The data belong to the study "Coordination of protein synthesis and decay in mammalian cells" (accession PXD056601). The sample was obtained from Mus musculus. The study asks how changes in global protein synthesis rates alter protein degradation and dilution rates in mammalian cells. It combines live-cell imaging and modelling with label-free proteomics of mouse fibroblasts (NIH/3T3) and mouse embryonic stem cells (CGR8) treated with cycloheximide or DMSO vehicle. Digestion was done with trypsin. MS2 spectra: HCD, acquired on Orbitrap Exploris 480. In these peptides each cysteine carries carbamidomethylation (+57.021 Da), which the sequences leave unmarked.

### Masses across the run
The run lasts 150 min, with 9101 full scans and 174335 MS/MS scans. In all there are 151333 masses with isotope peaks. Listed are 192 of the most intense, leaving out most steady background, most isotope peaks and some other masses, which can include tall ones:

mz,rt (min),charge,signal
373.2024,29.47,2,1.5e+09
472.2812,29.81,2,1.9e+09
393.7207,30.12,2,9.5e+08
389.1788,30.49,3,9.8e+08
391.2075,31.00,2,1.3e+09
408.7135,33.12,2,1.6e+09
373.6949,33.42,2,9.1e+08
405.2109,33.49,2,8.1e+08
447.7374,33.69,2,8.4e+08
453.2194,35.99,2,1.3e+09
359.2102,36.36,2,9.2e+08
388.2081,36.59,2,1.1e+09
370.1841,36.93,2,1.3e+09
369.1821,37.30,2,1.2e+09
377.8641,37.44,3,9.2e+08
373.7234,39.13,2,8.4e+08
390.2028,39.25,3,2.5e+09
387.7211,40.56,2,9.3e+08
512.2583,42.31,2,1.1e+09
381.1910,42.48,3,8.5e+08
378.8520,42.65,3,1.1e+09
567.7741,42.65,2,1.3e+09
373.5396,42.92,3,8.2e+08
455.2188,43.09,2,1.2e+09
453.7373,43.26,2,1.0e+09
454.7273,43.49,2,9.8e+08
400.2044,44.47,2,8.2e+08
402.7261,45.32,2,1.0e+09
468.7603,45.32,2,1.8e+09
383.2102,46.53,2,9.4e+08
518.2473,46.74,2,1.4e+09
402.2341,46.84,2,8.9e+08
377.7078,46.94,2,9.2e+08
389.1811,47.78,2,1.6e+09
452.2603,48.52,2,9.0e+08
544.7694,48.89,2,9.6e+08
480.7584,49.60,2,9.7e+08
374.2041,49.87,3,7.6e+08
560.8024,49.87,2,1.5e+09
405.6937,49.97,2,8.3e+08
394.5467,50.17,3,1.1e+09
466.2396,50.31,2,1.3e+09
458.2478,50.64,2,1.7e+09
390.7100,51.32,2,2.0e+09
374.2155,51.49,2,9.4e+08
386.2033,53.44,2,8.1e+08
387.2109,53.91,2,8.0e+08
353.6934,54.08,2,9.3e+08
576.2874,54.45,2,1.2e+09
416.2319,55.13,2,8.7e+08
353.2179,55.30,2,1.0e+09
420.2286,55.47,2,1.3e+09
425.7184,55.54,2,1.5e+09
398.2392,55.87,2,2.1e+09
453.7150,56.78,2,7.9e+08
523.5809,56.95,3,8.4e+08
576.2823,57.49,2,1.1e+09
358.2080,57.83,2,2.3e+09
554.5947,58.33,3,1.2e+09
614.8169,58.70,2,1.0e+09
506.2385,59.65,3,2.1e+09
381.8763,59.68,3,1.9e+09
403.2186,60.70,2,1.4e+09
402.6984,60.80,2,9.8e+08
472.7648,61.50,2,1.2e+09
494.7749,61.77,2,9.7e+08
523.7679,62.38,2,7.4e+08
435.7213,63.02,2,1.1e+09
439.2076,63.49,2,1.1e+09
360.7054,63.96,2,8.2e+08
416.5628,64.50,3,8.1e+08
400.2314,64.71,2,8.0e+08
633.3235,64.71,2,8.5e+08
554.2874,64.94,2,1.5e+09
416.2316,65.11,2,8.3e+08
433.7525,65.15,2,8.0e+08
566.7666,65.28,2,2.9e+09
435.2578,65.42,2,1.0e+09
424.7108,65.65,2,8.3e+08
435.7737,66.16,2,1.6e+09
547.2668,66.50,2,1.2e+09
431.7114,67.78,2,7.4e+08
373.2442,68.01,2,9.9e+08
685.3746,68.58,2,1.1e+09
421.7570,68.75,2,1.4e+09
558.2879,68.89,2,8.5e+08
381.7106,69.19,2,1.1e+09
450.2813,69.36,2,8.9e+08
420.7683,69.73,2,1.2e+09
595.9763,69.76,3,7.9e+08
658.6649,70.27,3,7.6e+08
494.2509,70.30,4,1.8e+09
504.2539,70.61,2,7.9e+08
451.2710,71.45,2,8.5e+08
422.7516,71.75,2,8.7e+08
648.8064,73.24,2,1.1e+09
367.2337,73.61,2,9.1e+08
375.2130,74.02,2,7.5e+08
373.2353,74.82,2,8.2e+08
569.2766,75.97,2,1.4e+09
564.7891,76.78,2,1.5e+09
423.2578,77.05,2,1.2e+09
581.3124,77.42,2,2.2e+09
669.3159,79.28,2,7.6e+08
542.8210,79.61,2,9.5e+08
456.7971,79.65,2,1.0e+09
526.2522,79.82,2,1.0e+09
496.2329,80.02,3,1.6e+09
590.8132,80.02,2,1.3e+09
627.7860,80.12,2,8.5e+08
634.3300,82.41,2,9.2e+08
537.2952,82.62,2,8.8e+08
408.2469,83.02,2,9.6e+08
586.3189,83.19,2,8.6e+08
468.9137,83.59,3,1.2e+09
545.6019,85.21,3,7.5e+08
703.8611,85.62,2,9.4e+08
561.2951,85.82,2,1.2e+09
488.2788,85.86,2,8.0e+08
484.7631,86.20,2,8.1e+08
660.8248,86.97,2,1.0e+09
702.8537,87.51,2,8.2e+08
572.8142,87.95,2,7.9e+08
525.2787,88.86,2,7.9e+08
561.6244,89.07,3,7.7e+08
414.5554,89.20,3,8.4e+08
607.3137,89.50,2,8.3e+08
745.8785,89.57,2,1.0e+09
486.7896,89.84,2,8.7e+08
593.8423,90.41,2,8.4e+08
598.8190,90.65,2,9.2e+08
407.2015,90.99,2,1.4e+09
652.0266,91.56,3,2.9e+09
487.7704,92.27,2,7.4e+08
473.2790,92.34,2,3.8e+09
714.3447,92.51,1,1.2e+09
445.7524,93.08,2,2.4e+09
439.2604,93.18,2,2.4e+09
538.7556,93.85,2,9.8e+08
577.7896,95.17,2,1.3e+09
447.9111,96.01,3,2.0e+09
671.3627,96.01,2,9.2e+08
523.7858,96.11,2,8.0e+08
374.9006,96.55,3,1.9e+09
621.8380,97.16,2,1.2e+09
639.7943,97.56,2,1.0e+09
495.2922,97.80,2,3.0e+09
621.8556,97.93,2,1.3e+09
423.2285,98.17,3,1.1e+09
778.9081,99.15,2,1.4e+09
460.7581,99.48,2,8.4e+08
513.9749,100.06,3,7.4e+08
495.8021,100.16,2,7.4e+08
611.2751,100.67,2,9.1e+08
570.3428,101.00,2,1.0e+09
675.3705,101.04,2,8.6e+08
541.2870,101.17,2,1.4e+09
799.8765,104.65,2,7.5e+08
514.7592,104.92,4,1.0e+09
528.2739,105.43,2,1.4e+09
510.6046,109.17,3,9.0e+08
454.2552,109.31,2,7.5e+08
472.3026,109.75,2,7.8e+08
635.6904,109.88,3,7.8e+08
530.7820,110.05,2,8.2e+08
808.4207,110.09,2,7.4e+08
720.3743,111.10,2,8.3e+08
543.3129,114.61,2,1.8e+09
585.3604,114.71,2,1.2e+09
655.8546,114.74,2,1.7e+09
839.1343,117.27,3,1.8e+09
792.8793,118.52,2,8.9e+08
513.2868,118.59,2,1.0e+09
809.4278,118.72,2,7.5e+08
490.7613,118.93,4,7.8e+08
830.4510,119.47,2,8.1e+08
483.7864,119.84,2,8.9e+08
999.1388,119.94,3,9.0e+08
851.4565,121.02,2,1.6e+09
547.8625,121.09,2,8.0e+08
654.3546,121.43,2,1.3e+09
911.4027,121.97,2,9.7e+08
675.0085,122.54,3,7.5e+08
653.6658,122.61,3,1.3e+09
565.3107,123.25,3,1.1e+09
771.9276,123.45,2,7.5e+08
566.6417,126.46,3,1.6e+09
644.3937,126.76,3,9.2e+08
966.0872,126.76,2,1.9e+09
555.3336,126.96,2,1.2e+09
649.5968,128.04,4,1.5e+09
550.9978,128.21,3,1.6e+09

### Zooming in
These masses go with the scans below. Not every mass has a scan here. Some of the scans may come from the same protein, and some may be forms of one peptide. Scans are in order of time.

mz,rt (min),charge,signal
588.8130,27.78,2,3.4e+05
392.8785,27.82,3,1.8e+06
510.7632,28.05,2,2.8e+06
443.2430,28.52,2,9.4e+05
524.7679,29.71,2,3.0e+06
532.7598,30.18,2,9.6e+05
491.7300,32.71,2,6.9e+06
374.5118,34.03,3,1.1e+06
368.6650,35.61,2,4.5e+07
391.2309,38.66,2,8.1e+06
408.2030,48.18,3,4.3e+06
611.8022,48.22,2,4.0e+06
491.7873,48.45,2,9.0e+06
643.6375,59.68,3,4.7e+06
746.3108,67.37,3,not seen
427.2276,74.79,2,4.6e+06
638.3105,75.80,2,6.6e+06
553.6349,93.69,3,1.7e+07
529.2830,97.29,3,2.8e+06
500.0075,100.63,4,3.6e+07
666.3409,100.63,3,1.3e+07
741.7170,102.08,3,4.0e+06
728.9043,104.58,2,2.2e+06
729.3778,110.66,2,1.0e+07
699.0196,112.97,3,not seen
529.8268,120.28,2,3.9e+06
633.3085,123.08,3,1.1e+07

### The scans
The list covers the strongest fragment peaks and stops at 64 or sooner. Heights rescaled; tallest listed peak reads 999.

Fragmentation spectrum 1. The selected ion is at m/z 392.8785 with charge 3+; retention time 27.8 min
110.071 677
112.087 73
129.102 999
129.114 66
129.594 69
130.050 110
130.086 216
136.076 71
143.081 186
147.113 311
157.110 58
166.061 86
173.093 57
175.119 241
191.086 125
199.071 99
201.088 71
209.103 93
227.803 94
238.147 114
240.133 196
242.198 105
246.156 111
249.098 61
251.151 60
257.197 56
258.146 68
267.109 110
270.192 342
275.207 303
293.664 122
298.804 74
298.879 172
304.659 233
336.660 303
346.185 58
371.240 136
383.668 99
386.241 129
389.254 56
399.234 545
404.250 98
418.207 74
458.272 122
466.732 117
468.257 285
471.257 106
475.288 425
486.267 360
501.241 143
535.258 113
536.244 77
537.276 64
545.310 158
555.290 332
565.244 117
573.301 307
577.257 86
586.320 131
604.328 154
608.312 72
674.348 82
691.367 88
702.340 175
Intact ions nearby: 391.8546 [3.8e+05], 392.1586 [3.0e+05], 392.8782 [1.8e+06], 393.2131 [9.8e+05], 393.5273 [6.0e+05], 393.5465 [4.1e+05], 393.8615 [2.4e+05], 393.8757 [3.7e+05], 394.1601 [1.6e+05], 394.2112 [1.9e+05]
Assigned peaks:
y1: 147.113
y2: 275.207
y3: 404.250
y4: 475.288
y4(2+): 238.147
y5: 604.328
y6: 691.367
y6(2+): 346.185
b2: 270.192
b3: 399.234
b4: 486.267
b5: 573.301
b6: 702.340
y1-H2O: 129.102
y1-NH3: 130.086
y2-H2O: 257.197
y2-NH3(2+): 129.594
y3-H2O: 386.241
y5-H2O: 586.320
y5-H2O(2+): 293.664
b4-H2O: 468.257
b5-H2O: 555.290
a1: 129.114
a2: 242.198
a3: 371.240
a4: 458.272
a6: 674.348
internal EA-CO: 173.093
internal EA: 201.088
internal EK-H2O: 240.133
internal EK: 258.146
imm. R-NH3: 112.087
Best hit: RLESSEAEKK
Confidence: high, 99%
Protein: Ankycorbin (Rai14, Q9EP71)

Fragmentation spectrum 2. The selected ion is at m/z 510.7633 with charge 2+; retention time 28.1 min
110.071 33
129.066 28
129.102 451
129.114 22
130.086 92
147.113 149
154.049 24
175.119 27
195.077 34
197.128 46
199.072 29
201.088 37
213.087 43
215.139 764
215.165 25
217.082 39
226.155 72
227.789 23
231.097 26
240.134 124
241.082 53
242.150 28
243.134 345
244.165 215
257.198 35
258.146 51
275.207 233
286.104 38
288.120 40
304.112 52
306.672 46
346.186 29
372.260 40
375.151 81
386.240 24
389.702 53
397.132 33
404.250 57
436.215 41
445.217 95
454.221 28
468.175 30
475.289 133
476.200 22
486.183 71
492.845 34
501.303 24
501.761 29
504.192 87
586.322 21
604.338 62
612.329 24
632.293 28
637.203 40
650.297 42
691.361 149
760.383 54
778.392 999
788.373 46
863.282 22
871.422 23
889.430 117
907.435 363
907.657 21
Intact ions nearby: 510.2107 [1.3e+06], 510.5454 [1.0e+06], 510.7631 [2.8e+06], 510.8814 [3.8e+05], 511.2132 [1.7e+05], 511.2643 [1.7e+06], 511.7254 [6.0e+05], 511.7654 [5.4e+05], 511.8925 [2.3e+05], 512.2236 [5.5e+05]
Against scan 1, this peptide measures about 156.10 Da lighter. Recurring here: that scan's y1, y2, y3, y4, y6 and y6(2+). Shifted by that mass: that scan's b3 to 243.134 (b2 here).
Assigned peaks:
y1: 147.113
y2: 275.207
y3: 404.250
y4: 475.289
y6: 691.361
y6(2+): 346.186
y7: 778.392
y7(2+): 389.702
y8: 907.435
y8(2+): 454.221
b2: 243.134
y1-H2O: 129.102
y1-NH3: 130.086
y2-H2O: 257.198
y3-H2O: 386.240
y5-H2O: 586.322
y7-H2O: 760.383
y8-H2O: 889.430
y8-H2O(2+): 445.217
a2: 215.139
p-H2O(2+): 501.761
internal ES-H2O: 199.072
internal EA: 201.088
internal ES: 217.082
internal EK-H2O: 240.134
internal EK: 258.146
internal ESS-H2O: 286.104
internal SEA: 288.120
internal ESS: 304.112
internal SSEA: 375.151
Best hit: LESSEAEKK
Confidence: high, 99%
Protein: Ankycorbin (Rai14, Q9EP71)

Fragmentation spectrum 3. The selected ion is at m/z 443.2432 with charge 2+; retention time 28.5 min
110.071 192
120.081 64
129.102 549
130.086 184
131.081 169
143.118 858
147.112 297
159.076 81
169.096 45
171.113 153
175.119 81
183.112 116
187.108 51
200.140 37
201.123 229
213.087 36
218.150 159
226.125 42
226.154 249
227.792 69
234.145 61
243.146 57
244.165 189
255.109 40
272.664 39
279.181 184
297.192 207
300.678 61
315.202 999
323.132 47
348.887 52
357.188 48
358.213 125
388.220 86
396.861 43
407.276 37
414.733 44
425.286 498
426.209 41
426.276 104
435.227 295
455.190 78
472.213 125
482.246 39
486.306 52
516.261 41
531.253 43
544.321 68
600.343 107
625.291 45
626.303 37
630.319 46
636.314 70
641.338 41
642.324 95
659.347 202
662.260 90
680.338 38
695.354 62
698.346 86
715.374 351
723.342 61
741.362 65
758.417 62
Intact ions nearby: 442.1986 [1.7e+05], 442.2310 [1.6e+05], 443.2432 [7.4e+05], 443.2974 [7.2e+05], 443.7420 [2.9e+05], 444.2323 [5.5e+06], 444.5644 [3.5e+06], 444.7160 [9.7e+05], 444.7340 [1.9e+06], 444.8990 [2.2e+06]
Assigned peaks:
y1: 147.112
y2: 244.165
y3: 358.213
y4: 486.306
y5: 600.343
y5(2+): 300.678
y6: 715.374
y7(2+): 414.733
b2: 171.113
b6: 642.324
y1-H2O: 129.102
y1-NH3: 130.086
y2-H2O: 226.154
y6-NH3: 698.346
b6-NH3: 625.291
a2: 143.118
internal NKN: 357.188
internal DNKN: 472.213
Best hit: GLDNKNPK
Confidence: high, 99%
Protein: Cytoskeleton-associated protein 5 (Ckap5, A2AGT5)
Likely also present: EVDRPGSK (2+), giving y2 234.145, y4 388.220, y5 544.321, y6 659.347, y7 758.417

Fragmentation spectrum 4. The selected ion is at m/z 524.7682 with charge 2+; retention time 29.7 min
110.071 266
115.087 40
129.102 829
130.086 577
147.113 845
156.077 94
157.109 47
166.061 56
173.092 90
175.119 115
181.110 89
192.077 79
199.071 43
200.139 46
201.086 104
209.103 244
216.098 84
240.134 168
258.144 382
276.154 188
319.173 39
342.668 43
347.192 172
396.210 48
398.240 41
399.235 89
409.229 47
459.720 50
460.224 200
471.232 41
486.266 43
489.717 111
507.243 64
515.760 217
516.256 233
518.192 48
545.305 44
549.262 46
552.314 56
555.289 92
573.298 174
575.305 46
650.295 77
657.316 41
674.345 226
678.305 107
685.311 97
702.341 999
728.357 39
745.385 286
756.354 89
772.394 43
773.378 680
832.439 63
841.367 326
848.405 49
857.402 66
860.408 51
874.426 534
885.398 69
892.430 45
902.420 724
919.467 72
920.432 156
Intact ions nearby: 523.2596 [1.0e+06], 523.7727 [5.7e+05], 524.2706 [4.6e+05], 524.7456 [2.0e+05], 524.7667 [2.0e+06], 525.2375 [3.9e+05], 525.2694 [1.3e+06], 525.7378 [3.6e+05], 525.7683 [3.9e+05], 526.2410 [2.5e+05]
Against scan 1, the neutral mass is about 128.09 Da lighter. The peaks in common include that scan's b3, b4, b5, b6 and y1. Moved by the same mass: scan 1's y3 to 276.154 (y2 here), y4 to 347.192 (y3 here).
Assigned peaks:
y1: 147.113
y2: 276.154
y3: 347.192
y6: 650.295
y8: 892.430
b3: 399.235
b4: 486.266
b5: 573.298
b6: 702.341
b7: 773.378
b8: 902.420
y1-H2O: 129.102
y1-NH3: 130.086
y2-H2O: 258.144
b5-H2O: 555.289
b6-NH3: 685.311
b6-H2O(2+): 342.668
b7-NH3: 756.354
b8-NH3: 885.398
a5: 545.305
a6: 674.345
a7: 745.385
a8: 874.426
p-H2O(2+): 515.760
p-NH3(2+): 516.256
internal EA-CO: 173.092
internal EA: 201.086
Best hit: RLESSEAEK
Confidence: high, 99%
Protein: Ankycorbin (Rai14, Q9EP71)
Likely also present: AHYETEGSR (2+), giving y1 175.119, b2 209.103, y3 319.173, y5 549.262, y6 678.305, y7 841.367

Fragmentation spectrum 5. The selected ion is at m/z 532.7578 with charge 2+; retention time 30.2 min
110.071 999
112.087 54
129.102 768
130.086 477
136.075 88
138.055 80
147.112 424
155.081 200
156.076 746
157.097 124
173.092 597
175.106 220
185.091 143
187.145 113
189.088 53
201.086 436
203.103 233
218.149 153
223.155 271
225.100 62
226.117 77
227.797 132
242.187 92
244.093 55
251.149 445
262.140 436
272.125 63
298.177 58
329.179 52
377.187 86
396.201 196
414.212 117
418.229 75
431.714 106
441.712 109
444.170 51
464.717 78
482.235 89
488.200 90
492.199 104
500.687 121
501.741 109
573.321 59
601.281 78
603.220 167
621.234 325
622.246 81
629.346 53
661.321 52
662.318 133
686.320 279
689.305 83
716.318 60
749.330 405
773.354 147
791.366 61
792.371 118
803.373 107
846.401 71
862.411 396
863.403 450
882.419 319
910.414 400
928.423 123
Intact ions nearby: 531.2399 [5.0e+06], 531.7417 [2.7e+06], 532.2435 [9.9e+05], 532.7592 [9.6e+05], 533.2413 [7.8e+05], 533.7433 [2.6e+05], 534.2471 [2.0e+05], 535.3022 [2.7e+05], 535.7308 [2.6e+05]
Assigned peaks:
y1: 147.112
y2: 262.140
y4: 492.199
y5: 621.234
y6: 749.330
y7: 862.411
y7(2+): 431.714
y8(2+): 482.235
b2: 203.103
b5: 573.321
b7: 803.373
y1-H2O: 129.102
y1-NH3: 130.086
y5-H2O: 603.220
b2-H2O: 185.091
b3-H2O: 298.177
a2: 175.106
internal KEDD: 488.200
Best hit: TTLKEDDDK
Confidence: high, 99%
Protein: Cytoskeleton-associated protein 5 (Ckap5, A2AGT5)

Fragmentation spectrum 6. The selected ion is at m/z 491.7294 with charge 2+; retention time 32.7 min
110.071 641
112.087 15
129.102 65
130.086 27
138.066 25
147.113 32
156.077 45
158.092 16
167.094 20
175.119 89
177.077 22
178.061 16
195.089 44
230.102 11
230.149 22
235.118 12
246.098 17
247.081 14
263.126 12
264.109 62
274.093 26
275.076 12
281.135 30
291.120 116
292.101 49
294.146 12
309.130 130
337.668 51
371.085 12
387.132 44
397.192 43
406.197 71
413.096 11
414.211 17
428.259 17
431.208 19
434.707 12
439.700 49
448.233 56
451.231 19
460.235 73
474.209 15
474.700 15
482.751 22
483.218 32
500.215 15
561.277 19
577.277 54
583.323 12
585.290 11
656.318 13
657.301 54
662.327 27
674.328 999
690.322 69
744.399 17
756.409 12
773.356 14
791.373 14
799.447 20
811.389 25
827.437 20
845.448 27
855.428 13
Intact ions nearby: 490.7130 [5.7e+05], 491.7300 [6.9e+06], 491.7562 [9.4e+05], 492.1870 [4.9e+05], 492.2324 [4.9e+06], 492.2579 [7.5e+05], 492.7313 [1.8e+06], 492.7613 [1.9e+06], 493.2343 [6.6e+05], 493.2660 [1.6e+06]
Assigned peaks:
y1: 175.119
y3: 448.233
y4: 577.277
y5: 674.328
y5(2+): 337.668
y6: 811.389
y6(2+): 406.197
y7(2+): 434.707
b3: 309.130
y1-NH3: 158.092
y3-NH3: 431.208
y5-H2O: 656.318
y5-NH3: 657.301
y6-H2O(2+): 397.192
b3-H2O: 291.120
b3-NH3: 292.101
a3: 281.135
p-NH3(2+): 483.218
internal GH-CO: 167.094
internal GH: 195.089
internal HP: 235.118
internal PEC: 387.132
internal PECI: 500.215
imm. H: 110.071
imm. R-NH3: 112.087
Best hit: NGHPECIR
Confidence: high, 99%
Protein: Ankycorbin (Rai14, Q9EP71)

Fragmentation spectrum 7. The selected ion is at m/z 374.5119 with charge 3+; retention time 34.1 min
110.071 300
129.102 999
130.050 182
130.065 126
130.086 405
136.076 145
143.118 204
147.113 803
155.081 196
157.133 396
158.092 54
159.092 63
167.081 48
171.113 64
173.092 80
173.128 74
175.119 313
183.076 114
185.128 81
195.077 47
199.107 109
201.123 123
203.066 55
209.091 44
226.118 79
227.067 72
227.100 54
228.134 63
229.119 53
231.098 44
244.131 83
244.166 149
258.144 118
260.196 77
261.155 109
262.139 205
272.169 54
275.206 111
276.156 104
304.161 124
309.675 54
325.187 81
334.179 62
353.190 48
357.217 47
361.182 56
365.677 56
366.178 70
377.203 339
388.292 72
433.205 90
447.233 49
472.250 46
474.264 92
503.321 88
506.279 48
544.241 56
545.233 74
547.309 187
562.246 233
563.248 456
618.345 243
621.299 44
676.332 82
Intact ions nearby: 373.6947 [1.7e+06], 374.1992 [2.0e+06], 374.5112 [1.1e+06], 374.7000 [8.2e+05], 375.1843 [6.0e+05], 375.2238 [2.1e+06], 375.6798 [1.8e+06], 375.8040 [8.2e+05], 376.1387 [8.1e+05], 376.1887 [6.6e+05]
Assigned peaks:
y1: 147.113
y2: 261.155
y3: 447.233
y1-H2O: 129.102
y1-NH3: 130.086
y2-NH3: 244.131
b2-NH3: 199.107
imm. W: 159.092
Best hit: KSDTNEWNK
Confidence: fairly high, 90%
Protein: Ankycorbin (Rai14, Q9EP71)

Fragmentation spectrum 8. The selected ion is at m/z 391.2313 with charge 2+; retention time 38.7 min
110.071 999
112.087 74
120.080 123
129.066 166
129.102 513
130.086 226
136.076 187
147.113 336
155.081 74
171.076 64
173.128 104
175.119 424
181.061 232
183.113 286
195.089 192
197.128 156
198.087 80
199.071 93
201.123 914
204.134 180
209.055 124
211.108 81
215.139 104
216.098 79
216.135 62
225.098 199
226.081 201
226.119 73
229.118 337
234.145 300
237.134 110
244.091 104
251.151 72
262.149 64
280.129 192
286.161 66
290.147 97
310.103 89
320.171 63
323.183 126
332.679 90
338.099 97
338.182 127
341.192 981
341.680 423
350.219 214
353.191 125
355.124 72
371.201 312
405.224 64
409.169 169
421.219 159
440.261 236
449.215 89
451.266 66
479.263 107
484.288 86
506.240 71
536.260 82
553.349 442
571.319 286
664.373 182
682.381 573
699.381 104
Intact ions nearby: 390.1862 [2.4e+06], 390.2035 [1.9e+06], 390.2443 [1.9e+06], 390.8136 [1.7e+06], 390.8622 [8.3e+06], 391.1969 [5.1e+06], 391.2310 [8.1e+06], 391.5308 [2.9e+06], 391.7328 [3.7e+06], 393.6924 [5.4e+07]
Assigned peaks:
y1: 147.113
y2: 204.134
y3: 341.192
y4: 440.261
y5: 553.349
y6: 682.381
b2: 229.118
y1-H2O: 129.102
y1-NH3: 130.086
y3-H2O: 323.183
y6-H2O: 664.373
b2-H2O: 211.108
a2: 201.123
internal HG: 195.089
internal VH: 237.134
internal LVH: 350.219
internal ELVH: 479.263
imm. H: 110.071
Best hit: VELVHGK
Confidence: high, 99%
Protein: Cytoskeleton-associated protein 5 (Ckap5, A2AGT5)
Likely also present: ENEVQSLHSK (3+), giving y2 234.145, b2 244.091, y3 371.201, y4 484.288, y5 571.319, y6 699.381

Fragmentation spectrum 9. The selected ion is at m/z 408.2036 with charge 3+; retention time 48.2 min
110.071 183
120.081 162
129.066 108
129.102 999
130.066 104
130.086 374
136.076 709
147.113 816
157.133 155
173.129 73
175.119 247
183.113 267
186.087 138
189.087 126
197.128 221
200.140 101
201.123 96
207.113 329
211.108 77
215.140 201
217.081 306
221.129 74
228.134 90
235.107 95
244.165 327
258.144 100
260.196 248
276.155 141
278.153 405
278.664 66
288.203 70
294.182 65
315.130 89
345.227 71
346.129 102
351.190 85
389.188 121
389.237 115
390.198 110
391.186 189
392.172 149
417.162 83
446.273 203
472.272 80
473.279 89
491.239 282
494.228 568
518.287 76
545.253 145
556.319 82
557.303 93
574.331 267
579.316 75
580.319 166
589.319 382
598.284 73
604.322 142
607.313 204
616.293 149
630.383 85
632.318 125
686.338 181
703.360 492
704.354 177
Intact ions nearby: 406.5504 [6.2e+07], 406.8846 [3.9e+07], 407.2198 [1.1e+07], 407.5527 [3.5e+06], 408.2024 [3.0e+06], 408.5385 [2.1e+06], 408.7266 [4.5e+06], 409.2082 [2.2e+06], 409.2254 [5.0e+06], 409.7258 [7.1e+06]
Assigned peaks:
y1: 147.113
y2: 278.153
y4: 494.228
y5: 607.313
b2: 200.140
b5: 545.253
b6: 616.293
y1-H2O: 129.102
y1-NH3: 130.086
y3-H2O: 389.188
b2-NH3: 183.113
b6-H2O: 598.284
internal SEEA: 417.162
Best hit: AKSEEALSEMK
Confidence: high, 99%
Protein: Ankycorbin (Rai14, Q9EP71)

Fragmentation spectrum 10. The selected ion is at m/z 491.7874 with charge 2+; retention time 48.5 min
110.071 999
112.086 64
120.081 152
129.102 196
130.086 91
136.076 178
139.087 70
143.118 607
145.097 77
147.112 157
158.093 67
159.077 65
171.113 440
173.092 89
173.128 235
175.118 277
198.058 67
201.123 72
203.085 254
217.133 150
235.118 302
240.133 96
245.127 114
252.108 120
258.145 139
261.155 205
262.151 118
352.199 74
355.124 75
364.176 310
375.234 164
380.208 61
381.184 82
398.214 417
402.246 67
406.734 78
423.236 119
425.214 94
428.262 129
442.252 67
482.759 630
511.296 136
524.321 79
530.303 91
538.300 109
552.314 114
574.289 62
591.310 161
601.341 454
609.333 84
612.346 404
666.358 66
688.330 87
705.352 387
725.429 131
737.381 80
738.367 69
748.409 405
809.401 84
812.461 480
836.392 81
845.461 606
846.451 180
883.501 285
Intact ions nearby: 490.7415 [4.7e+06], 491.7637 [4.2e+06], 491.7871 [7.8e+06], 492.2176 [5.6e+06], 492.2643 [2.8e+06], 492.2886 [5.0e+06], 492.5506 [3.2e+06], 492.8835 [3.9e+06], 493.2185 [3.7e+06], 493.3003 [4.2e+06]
Assigned peaks:
y1: 147.112
y2: 261.155
y3: 398.214
y4: 511.296
y5: 612.346
y6: 725.429
y7: 812.461
y7(2+): 406.734
y8: 883.501
y8(2+): 442.252
b2: 171.113
b3: 258.145
y1-H2O: 129.102
y1-NH3: 130.086
y3-NH3: 381.184
b3-H2O: 240.133
a2: 143.118
internal TLH: 352.199
imm. H: 110.071
Best hit: VASLTLHNK
Confidence: high, 99%
Protein: Ankycorbin (Rai14, Q9EP71)
Likely also present: M(ox)MNTDLSR (2+), giving y1 175.118, y2 262.151, y3 375.234, y5 591.310, y6 705.352, y7 836.392

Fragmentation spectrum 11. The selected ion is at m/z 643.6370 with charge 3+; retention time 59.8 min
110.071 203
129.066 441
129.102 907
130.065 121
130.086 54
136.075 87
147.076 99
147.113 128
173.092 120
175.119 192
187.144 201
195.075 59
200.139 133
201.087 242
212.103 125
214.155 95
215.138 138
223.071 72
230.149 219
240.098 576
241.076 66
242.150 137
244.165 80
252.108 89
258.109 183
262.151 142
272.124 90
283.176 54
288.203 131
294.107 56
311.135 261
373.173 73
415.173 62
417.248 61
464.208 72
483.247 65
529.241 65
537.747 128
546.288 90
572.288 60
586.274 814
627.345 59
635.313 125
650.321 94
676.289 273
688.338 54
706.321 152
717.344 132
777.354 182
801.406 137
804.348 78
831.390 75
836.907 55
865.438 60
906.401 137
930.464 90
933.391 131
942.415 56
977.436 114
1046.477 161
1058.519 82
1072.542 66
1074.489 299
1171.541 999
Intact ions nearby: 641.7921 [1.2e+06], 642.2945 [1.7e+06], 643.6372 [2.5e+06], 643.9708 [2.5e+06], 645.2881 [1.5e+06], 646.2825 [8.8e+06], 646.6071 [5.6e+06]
Assigned peaks:
y1: 175.119
y2: 288.203
y3: 417.248
y4: 546.288
y5: 706.321
y6: 777.354
y7: 906.401
y8: 977.436
y9: 1074.489
y9(2+): 537.747
y10: 1171.541
y10(2+): 586.274
y11(2+): 650.321
b2: 258.109
b2-H2O: 240.098
b3-H2O: 311.135
internal AT: 173.092
internal AE: 201.087
internal TK: 230.149
internal AEA: 272.124
internal AEAT: 373.173
Best hit: EQAEATKPPAEACEELR
Confidence: high, 99%
Protein: Ankycorbin (Rai14, Q9EP71)

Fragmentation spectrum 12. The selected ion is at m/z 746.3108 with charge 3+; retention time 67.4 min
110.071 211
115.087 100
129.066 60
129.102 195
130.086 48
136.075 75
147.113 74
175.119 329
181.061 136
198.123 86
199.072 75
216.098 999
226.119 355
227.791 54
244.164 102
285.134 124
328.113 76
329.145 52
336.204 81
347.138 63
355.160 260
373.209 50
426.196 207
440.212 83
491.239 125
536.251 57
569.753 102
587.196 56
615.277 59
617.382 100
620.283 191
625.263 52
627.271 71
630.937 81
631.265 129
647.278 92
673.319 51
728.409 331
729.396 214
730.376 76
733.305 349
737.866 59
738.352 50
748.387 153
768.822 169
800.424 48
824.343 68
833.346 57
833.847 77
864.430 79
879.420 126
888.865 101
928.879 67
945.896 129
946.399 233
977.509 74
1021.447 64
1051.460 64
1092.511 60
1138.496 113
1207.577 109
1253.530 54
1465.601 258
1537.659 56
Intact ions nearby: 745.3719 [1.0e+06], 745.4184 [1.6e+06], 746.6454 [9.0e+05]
Assigned peaks:
y1: 175.119
y4: 491.239
y5: 620.283
y7: 879.420
y7(2+): 440.212
y9: 1051.460
y10: 1138.496
y10(2+): 569.753
y11: 1253.530
y11(2+): 627.271
y13: 1465.601
y13(2+): 733.305
y14(2+): 768.822
y15(2+): 833.346
y17(2+): 945.896
y17(3+): 630.937
b2: 216.098
b3: 347.138
y15-H2O(2+): 824.343
y16-NH3(2+): 888.865
b2-NH3: 199.072
internal PQ-CO: 198.123
internal PQ: 226.119
internal PDD: 328.113
internal QEA: 329.145
internal PQE: 355.160
internal PQEA: 426.196
internal PDDSGD: 587.196
y15(2+) M+1: 833.847
y17(2+) M+1: 946.399
Best hit: SQMPQEAPDDSGDMKEAMNR
Confidence: high, 99%
Protein: Ankycorbin (Rai14, Q9EP71)

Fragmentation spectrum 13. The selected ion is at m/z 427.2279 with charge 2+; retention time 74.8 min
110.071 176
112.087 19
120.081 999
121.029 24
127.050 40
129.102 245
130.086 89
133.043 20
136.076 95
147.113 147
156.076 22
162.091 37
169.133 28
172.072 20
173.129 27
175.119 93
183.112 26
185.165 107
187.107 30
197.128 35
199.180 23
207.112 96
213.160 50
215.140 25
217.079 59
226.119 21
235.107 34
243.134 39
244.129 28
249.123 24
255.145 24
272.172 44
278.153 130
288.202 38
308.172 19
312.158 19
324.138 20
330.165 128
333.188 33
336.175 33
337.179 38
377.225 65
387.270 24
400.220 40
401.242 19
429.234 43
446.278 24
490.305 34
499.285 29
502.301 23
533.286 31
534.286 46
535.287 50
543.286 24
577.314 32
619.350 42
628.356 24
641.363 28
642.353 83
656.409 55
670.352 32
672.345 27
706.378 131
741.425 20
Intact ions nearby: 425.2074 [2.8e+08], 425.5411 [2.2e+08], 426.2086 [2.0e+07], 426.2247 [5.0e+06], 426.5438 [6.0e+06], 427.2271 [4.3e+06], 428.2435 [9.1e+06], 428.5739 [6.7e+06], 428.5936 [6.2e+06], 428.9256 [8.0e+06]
Assigned peaks:
y1: 147.113
y2: 278.153
y3: 377.225
y4: 490.305
y5: 619.350
y6: 706.378
b2: 235.107
y1-H2O: 129.102
y1-NH3: 130.086
a2: 207.112
internal LV-CO: 185.165
internal LV: 213.160
internal EL-CO: 215.140
internal EL: 243.134
internal SEL: 330.165
internal SELV: 429.234
imm. F: 120.081
Best hit: FSELVMK
Confidence: high, 99%
Protein: Cytoskeleton-associated protein 5 (Ckap5, A2AGT5)

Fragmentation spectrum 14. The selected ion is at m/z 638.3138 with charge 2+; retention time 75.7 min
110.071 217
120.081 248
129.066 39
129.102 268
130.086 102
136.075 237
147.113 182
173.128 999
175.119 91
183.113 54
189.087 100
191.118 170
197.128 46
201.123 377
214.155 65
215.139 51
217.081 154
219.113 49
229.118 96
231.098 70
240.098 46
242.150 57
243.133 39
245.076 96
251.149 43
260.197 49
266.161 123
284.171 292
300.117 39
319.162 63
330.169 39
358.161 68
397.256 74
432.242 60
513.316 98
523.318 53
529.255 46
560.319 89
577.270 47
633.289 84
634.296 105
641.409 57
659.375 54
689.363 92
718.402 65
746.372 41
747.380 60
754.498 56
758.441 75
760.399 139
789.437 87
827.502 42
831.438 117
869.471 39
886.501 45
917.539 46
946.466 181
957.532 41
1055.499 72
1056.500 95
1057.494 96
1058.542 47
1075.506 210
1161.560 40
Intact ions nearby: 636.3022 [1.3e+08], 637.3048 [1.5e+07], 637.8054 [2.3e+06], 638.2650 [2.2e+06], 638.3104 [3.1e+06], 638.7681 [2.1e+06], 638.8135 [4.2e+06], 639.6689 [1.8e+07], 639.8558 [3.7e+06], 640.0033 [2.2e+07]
Assigned peaks:
y1: 147.113
y2: 284.171
y3: 397.256
y4: 560.319
y5: 689.363
y6: 760.399
y7: 831.438
y8: 946.466
y9: 1075.506
b2: 201.123
b3: 330.169
y1-H2O: 129.102
y1-NH3: 130.086
y2-H2O: 266.161
y9-H2O: 1057.494
y9-H2O(2+): 529.255
b2-H2O: 183.113
a2: 173.128
internal LE-CO: 215.139
internal LE: 243.133
internal IH: 251.149
imm. H: 110.071
imm. Y: 136.075
Best hit: SLEDAAEYIHK
Confidence: high, 99%
Protein: Ankycorbin (Rai14, Q9EP71)
Likely also present: EDLYLKPIQR (2+), giving y1 175.119, b2 245.076, b3 358.161, y4 513.316, y5 641.409, y6 754.498

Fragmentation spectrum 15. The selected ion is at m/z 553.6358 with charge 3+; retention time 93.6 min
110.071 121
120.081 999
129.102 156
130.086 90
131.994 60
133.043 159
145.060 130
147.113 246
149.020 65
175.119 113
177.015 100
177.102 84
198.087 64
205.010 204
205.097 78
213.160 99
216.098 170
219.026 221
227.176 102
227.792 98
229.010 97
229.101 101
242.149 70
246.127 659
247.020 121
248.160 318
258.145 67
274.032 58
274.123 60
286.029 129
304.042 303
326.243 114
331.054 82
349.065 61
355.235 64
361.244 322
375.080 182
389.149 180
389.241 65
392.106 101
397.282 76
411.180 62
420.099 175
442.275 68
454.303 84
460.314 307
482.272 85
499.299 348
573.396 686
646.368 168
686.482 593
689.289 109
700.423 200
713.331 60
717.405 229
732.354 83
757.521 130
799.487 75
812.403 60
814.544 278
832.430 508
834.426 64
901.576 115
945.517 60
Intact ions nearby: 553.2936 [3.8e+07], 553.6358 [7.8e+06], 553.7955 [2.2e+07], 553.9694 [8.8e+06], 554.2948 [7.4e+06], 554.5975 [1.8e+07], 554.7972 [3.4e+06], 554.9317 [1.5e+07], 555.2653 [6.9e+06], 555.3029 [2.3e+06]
Assigned peaks:
y1: 147.113
y3: 389.241
y6: 700.423
y7: 799.487
b2: 205.097
y1-H2O: 129.102
y1-NH3: 130.086
y2-H2O: 258.145
a2: 177.102
imm. H: 110.071
imm. F: 120.081
Best hit: FGQYAGHVVPTILEK
Confidence: fairly high, 90%
Protein: Cytoskeleton-associated protein 5 (Ckap5, A2AGT5)

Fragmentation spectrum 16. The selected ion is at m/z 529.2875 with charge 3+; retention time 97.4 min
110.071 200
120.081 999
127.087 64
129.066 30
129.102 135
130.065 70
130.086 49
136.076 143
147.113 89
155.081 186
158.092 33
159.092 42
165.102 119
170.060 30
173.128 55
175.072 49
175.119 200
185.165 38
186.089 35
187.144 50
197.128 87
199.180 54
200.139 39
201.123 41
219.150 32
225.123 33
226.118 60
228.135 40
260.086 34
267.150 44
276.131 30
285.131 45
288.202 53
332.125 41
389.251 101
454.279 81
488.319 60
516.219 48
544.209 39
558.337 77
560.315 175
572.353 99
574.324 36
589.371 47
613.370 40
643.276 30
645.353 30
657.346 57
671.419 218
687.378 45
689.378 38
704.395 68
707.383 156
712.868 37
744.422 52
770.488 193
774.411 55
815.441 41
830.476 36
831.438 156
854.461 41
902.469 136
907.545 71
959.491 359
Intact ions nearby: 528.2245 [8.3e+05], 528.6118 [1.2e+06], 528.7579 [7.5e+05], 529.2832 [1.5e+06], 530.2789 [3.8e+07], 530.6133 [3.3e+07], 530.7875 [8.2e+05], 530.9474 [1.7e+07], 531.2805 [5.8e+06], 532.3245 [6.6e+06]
Assigned peaks:
y1: 147.113
y5: 574.324
y7: 744.422
y1-H2O: 129.102
y1-NH3: 130.086
y2-H2O: 200.139
y2-NH3: 201.123
Best hit: KEGLDEVAGIINEAK
Confidence: low, 50%
Protein: Cytoskeleton-associated protein 5 (Ckap5, A2AGT5), if the peptide is right
Likely also present: FQSGDFHVINGVLR (3+), giving y1 175.119, y2 288.202, y5 558.337, y6 671.419, y7 770.488, y8 907.545

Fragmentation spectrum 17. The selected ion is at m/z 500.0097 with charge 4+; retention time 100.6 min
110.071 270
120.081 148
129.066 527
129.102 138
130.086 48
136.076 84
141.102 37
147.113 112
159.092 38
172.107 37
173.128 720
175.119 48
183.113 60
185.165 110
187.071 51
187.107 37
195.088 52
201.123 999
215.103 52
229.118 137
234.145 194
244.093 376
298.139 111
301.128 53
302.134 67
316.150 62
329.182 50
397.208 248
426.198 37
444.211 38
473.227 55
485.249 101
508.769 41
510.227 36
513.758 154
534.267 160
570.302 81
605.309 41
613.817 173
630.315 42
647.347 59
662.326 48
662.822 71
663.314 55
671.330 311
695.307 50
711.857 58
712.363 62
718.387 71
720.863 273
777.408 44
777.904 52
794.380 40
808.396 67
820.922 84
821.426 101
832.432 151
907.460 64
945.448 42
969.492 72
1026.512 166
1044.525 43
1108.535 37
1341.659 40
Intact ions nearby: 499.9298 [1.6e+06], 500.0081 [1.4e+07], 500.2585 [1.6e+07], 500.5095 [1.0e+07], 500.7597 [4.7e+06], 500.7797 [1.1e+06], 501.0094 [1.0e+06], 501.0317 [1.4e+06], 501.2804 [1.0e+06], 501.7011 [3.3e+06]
Assigned peaks:
y1: 147.113
y2: 234.145
y3: 397.208
y4: 534.267
y5: 647.347
y6: 718.387
y7: 832.432
y8: 969.492
y8(2+): 485.249
y9: 1026.512
y9(2+): 513.758
y10(2+): 570.302
y11(2+): 613.817
y12: 1341.659
y12(2+): 671.330
y13(2+): 720.863
y14(2+): 777.408
y15(2+): 820.922
b2: 129.066
b3: 244.093
b5: 444.211
y1-H2O: 129.102
y1-NH3: 130.086
y11-NH3(2+): 605.309
y12-H2O(2+): 662.326
y12-NH3(2+): 662.822
y13-H2O(2+): 711.857
b5-H2O: 426.198
internal LS-CO: 173.128
internal LS-H2O: 183.113
internal AD: 187.071
internal VD-CO: 187.107
internal GH: 195.088
internal LS: 201.123
internal VD: 215.103
internal DL: 229.118
internal DLS-H2O: 298.139
internal HY: 301.128
internal VDS: 302.134
internal DLS: 316.150
imm. H: 110.071
imm. Y: 136.076
y13-H2O(2+) M+1: 712.363
y14(2+) M+1: 777.904
y15(2+) M+1: 821.426
Best hit: GADLSLVDSLGHNALHYSK
Confidence: high, 99%
Protein: Ankycorbin (Rai14, Q9EP71)

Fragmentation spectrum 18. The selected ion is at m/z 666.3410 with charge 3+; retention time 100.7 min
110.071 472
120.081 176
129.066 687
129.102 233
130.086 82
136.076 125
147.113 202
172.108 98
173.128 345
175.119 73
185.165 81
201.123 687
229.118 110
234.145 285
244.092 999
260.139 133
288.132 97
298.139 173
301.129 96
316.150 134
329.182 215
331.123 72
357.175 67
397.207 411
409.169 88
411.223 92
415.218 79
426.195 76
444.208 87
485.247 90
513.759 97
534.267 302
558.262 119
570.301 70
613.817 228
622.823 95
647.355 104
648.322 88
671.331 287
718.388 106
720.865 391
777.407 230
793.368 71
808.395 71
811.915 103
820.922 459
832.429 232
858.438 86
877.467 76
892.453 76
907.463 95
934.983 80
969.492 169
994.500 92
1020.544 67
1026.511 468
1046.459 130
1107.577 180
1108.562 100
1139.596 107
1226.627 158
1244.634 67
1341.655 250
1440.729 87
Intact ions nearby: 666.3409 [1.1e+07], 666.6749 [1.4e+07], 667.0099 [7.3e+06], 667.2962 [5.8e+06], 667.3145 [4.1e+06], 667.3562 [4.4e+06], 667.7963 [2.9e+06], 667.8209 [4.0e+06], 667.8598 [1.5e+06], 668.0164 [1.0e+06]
The same neutral mass as scan 17, at another charge and at about the same time. Recurring here: scan 17's y9(2+), y10(2+), y11(2+), y12, y12(2+), y13(2+), y14(2+) and y15(2+).
Assigned peaks:
y1: 147.113
y2: 234.145
y3: 397.207
y4: 534.267
y5: 647.355
y6: 718.388
y7: 832.429
y8: 969.492
y8(2+): 485.247
y9: 1026.511
y9(2+): 513.759
y10: 1139.596
y10(2+): 570.301
y11: 1226.627
y11(2+): 613.817
y12: 1341.655
y12(2+): 671.331
y13: 1440.729
y13(2+): 720.865
y14(2+): 777.407
y15(2+): 820.922
y16(2+): 877.467
y17(2+): 934.983
b2: 129.066
b3: 244.092
b4: 357.175
b5: 444.208
y1-H2O: 129.102
y1-NH3: 130.086
y15-H2O(2+): 811.915
b5-H2O: 426.195
a4: 329.182
internal LS-CO: 173.128
internal LS: 201.123
internal DL: 229.118
internal DLS-H2O: 298.139
internal HY: 301.129
internal DLS: 316.150
internal SLVD: 415.218
imm. H: 110.071
imm. Y: 136.076
Best hit: GADLSLVDSLGHNALHYSK
Confidence: high, 99%
Protein: Ankycorbin (Rai14, Q9EP71)

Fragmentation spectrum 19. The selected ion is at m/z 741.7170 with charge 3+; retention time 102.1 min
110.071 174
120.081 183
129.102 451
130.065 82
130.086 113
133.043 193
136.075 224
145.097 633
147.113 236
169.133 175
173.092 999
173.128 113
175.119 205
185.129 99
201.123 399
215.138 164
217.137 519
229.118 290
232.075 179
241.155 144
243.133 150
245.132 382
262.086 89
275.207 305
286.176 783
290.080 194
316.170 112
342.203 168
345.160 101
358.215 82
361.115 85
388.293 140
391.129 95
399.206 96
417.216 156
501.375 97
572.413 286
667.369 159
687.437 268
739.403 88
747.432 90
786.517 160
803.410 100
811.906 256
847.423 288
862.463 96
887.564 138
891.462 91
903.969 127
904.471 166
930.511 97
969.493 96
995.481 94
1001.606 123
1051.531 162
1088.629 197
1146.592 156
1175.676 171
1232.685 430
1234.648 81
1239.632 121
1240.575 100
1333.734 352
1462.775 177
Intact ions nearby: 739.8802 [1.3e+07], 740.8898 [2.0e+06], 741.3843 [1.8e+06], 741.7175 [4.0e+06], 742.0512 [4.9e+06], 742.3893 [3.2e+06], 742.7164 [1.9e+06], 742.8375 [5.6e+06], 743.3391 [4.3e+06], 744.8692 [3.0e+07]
Assigned peaks:
y1: 147.113
y2: 275.207
y3: 388.293
y4: 501.375
y5: 572.413
y6: 687.437
y7: 786.517
y8: 887.564
y9: 1001.606
y10: 1088.629
y11: 1175.676
y12: 1232.685
y13: 1333.734
y13(2+): 667.369
y14: 1462.775
y15(2+): 811.906
y16(2+): 847.423
y17(2+): 903.969
y18(2+): 969.493
b2: 173.092
b3: 286.176
b4: 417.216
y1-H2O: 129.102
y1-NH3: 130.086
b4-H2O: 399.206
a2: 145.097
internal TV-CO: 173.128
internal AL: 185.129
internal TV: 201.123
internal LM-CO: 217.137
internal AC: 232.075
internal LM: 245.132
internal CE-CO: 262.086
internal CE: 290.080
internal ALM: 316.170
internal LAC: 345.160
internal LML: 358.215
internal ACE: 361.115
internal CET: 391.129
imm. C(cam): 133.043
y17(2+) M+1: 904.471
Best hit: TALMLACETGSSNTVDALIKK
Confidence: high, 99%
Protein: Ankycorbin (Rai14, Q9EP71)

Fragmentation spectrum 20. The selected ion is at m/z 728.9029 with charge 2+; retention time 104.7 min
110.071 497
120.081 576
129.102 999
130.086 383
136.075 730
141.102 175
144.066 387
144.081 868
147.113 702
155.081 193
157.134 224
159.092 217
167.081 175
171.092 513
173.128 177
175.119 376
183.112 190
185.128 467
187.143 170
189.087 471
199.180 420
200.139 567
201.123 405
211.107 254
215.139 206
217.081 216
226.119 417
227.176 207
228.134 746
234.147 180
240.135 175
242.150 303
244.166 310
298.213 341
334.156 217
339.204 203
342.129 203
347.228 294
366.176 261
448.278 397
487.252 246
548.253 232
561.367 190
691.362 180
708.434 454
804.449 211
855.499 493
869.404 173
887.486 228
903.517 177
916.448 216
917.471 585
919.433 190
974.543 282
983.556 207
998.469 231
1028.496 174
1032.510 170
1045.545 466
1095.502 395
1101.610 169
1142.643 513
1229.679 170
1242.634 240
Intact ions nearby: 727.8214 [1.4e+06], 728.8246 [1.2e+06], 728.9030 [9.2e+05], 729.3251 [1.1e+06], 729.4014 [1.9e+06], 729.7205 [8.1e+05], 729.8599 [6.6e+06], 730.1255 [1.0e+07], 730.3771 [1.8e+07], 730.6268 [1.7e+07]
Assigned peaks:
y1: 147.113
y6: 691.362
y7: 804.449
y8: 903.517
y9: 974.543
y11: 1142.643
y12: 1229.679
b2: 228.134
y1-H2O: 129.102
y1-NH3: 130.086
b2-NH3: 211.107
a2: 200.139
Best hit: NLSPAAVINLTSEK
Confidence: high, 99%
Protein: Amyloid beta precursor protein binding family B member 2 (Apbb2, Q9DBR4)

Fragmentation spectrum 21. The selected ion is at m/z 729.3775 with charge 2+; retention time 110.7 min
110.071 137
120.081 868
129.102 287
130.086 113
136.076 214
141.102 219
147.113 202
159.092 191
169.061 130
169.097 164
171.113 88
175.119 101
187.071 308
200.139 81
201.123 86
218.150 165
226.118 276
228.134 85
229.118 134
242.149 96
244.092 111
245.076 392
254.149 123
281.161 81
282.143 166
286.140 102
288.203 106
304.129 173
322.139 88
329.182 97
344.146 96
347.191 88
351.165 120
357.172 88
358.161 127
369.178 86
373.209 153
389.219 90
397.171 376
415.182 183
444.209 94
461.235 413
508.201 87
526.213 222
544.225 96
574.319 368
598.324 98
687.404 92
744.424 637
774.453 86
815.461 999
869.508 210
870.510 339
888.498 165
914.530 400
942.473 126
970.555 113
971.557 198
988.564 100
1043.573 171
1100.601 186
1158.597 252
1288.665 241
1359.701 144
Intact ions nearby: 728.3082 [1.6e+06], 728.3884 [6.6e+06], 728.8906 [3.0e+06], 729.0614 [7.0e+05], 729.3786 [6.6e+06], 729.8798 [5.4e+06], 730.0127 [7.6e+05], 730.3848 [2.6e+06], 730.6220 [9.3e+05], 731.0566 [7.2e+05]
Assigned peaks:
y1: 147.113
y2: 218.150
y3: 347.191
y4: 461.235
y5: 574.319
y6: 687.404
y7: 744.424
y8: 815.461
y9: 914.530
y10: 1043.573
y11: 1158.597
b2: 187.071
b4: 415.182
b5: 544.225
y1-H2O: 129.102
y1-NH3: 130.086
y2-H2O: 200.139
y2-NH3: 201.123
y3-H2O: 329.182
y4-NH3: 444.209
b2-H2O: 169.061
b3-H2O: 282.143
b4-H2O: 397.171
b5-H2O: 526.213
internal GL: 171.113
internal IN: 228.134
internal LD: 229.118
internal AGI: 242.149
internal NE: 244.092
internal DE: 245.076
internal GLD: 286.140
internal DEV: 344.146
internal LDE: 358.161
Best hit: EGLDEVAGIINEAK
Confidence: high, 99%
Protein: Cytoskeleton-associated protein 5 (Ckap5, A2AGT5)

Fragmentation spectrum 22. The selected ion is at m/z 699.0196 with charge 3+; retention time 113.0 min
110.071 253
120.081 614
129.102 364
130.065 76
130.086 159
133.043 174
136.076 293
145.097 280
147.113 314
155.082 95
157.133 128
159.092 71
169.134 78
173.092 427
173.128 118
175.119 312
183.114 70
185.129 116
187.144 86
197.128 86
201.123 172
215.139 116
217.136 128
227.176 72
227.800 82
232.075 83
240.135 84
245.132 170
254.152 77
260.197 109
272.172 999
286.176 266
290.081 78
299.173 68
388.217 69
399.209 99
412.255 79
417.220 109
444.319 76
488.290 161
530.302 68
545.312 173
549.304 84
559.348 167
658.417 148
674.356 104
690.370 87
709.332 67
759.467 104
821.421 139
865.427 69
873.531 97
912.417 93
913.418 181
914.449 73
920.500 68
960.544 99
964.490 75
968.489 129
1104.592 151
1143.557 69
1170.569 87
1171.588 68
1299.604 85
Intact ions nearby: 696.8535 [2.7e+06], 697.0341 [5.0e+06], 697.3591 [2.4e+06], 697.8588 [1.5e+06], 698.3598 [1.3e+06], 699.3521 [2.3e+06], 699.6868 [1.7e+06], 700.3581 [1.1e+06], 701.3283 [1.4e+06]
Compared with scan 19, the neutral mass is about 128.09 Da lighter. The peaks in common include that scan's b2, b3, b4 and y1. Shifted by that mass: that scan's y3 to 260.197 (y2 here), y5 to 444.319 (y4 here), y6 to 559.348 (y5 here), y7 to 658.417 (y6 here), y8 to 759.467 (y7 here).
Assigned peaks:
y1: 147.113
y2: 260.197
y3(2+): 187.144
y4: 444.319
y5: 559.348
y6: 658.417
y7: 759.467
y9: 960.544
y11: 1104.592
b2: 173.092
b3: 286.176
b4: 417.220
b5: 530.302
y1-H2O: 129.102
y1-NH3: 130.086
b2-H2O: 155.082
b4-H2O: 399.209
a2: 145.097
imm. C(cam): 133.043
Best hit: TALMLACETGSSNTVDALIK
Confidence: high, 99%
Protein: Ankycorbin (Rai14, Q9EP71)

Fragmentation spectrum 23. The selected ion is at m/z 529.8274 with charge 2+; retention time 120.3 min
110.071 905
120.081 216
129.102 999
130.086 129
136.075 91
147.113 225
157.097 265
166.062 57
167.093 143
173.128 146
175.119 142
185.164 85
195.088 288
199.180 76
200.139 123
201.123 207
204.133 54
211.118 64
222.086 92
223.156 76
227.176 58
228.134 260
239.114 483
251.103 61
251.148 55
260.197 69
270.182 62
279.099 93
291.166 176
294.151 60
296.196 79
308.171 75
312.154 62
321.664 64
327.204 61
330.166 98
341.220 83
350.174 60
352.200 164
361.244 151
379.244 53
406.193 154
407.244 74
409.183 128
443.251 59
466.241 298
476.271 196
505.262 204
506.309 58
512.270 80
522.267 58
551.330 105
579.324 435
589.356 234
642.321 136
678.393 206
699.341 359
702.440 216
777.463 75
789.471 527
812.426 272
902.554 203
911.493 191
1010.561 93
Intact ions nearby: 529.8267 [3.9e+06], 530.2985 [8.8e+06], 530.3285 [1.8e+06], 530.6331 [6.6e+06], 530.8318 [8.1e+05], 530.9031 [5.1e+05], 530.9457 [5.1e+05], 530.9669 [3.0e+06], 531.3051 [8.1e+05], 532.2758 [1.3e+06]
Assigned peaks:
y1: 147.113
y2: 260.197
y3: 361.244
y4: 476.271
y5: 589.356
y6: 702.440
y7: 789.471
y8: 902.554
b2: 157.097
b3: 270.182
y1-NH3: 130.086
a2: 129.102
internal IDT-H2O: 312.154
internal IDT: 330.166
internal LIDT: 443.251
Best hit: GVLSLIDTLK
Confidence: high, 99%
Protein: Amyloid beta precursor protein binding family B member 2 (Apbb2, Q9DBR4)

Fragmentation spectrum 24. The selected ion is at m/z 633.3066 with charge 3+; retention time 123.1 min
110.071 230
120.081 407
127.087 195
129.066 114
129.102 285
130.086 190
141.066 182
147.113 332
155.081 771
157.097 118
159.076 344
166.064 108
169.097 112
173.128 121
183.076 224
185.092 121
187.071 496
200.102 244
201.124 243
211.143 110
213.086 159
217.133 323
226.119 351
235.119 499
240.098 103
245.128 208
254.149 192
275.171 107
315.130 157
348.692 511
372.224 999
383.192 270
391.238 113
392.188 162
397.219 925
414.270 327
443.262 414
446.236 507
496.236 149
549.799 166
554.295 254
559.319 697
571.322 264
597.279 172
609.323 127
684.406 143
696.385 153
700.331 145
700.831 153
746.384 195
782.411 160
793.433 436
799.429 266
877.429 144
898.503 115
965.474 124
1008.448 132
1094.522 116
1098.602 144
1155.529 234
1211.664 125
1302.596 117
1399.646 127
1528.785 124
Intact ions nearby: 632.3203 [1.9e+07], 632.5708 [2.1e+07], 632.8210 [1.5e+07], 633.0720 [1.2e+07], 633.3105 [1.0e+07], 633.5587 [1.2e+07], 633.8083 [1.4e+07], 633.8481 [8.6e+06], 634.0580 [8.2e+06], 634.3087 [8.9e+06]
Assigned peaks:
y1: 147.113
y4: 496.236
y5: 609.323
y6: 746.384
y7: 877.429
y8: 1008.448
y9: 1155.529
y10: 1302.596
y11: 1399.646
y11(2+): 700.331
b2: 200.102
b3: 315.130
y1-H2O: 129.102
y1-NH3: 130.086
b2-NH3: 183.076
imm. H: 110.071
imm. F: 120.081
y11(2+) M+1: 700.831
Best hit: AQDALPFFMMHLGYEK
Confidence: high, 99%
Protein: Cytoskeleton-associated protein 5 (Ckap5, A2AGT5)
Likely also present: IPSAELRPLFSILEGDPHISSPR (4+), giving b2 211.143, y4 446.236, y5 559.319, y7 793.433, y9 965.474, y10 1094.522

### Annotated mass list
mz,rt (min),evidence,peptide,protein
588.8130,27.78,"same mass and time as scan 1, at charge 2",RLESSEAEKK,Rai14
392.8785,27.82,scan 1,RLESSEAEKK,Rai14
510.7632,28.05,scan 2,LESSEAEKK,Rai14
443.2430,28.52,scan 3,GLDNKNPK,Ckap5
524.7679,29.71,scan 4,RLESSEAEK,Rai14
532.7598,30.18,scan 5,TTLKEDDDK,Ckap5
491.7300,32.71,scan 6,NGHPECIR,Rai14
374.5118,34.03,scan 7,KSDTNEWNK,Rai14
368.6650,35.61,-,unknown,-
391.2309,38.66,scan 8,VELVHGK,Ckap5
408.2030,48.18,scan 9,AKSEEALSEMK,Rai14
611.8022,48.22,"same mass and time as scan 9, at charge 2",AKSEEALSEMK,Rai14
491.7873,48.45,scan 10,VASLTLHNK,Rai14
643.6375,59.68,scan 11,EQAEATKPPAEACEELR,Rai14
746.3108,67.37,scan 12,SQMPQEAPDDSGDMKEAMNR,Rai14
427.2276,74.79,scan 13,FSELVMK,Ckap5
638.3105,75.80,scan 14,SLEDAAEYIHK,Rai14
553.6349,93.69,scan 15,FGQYAGHVVPTILEK,Ckap5
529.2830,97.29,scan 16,KEGLDEVAGIINEAK (uncertain),"Ckap5, if the peptide is right"
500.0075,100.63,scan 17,GADLSLVDSLGHNALHYSK,Rai14
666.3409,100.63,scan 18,GADLSLVDSLGHNALHYSK,Rai14
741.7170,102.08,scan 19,TALMLACETGSSNTVDALIKK,Rai14
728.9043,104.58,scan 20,NLSPAAVINLTSEK,Apbb2
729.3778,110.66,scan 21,EGLDEVAGIINEAK,Ckap5
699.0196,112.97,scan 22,TALMLACETGSSNTVDALIK,Rai14
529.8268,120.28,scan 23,GVLSLIDTLK,Apbb2
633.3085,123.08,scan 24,AQDALPFFMMHLGYEK,Ckap5

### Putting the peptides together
- Scans 1, 2, 4, 6, 7, 9, 10, 11, 12, 14, 17, 18, 19 and 22: 13 peptides of Ankycorbin (Rai14, Q9EP71). These scans cover residues 10-18, 96-103, 187-226, 356-364, 445-454, 564-580, 617-636, 667-677 and 692-702 of its 979 residues.
- Scans 3, 5, 8, 13, 15, 21 and 24: 7 peptides of Cytoskeleton-associated protein 5 (Ckap5, A2AGT5). These scans cover residues 132-139, 355-369, 497-503, 879-892, 1038-1053, 1148-1156 and 1705-1711 of its 2032 residues. Scan 16 may belong here too.
- Scans 20 and 23: 2 peptides of Amyloid beta precursor protein binding family B member 2 (Apbb2, Q9DBR4). These scans cover residues 121-134 and 742-751 of its 760 residues.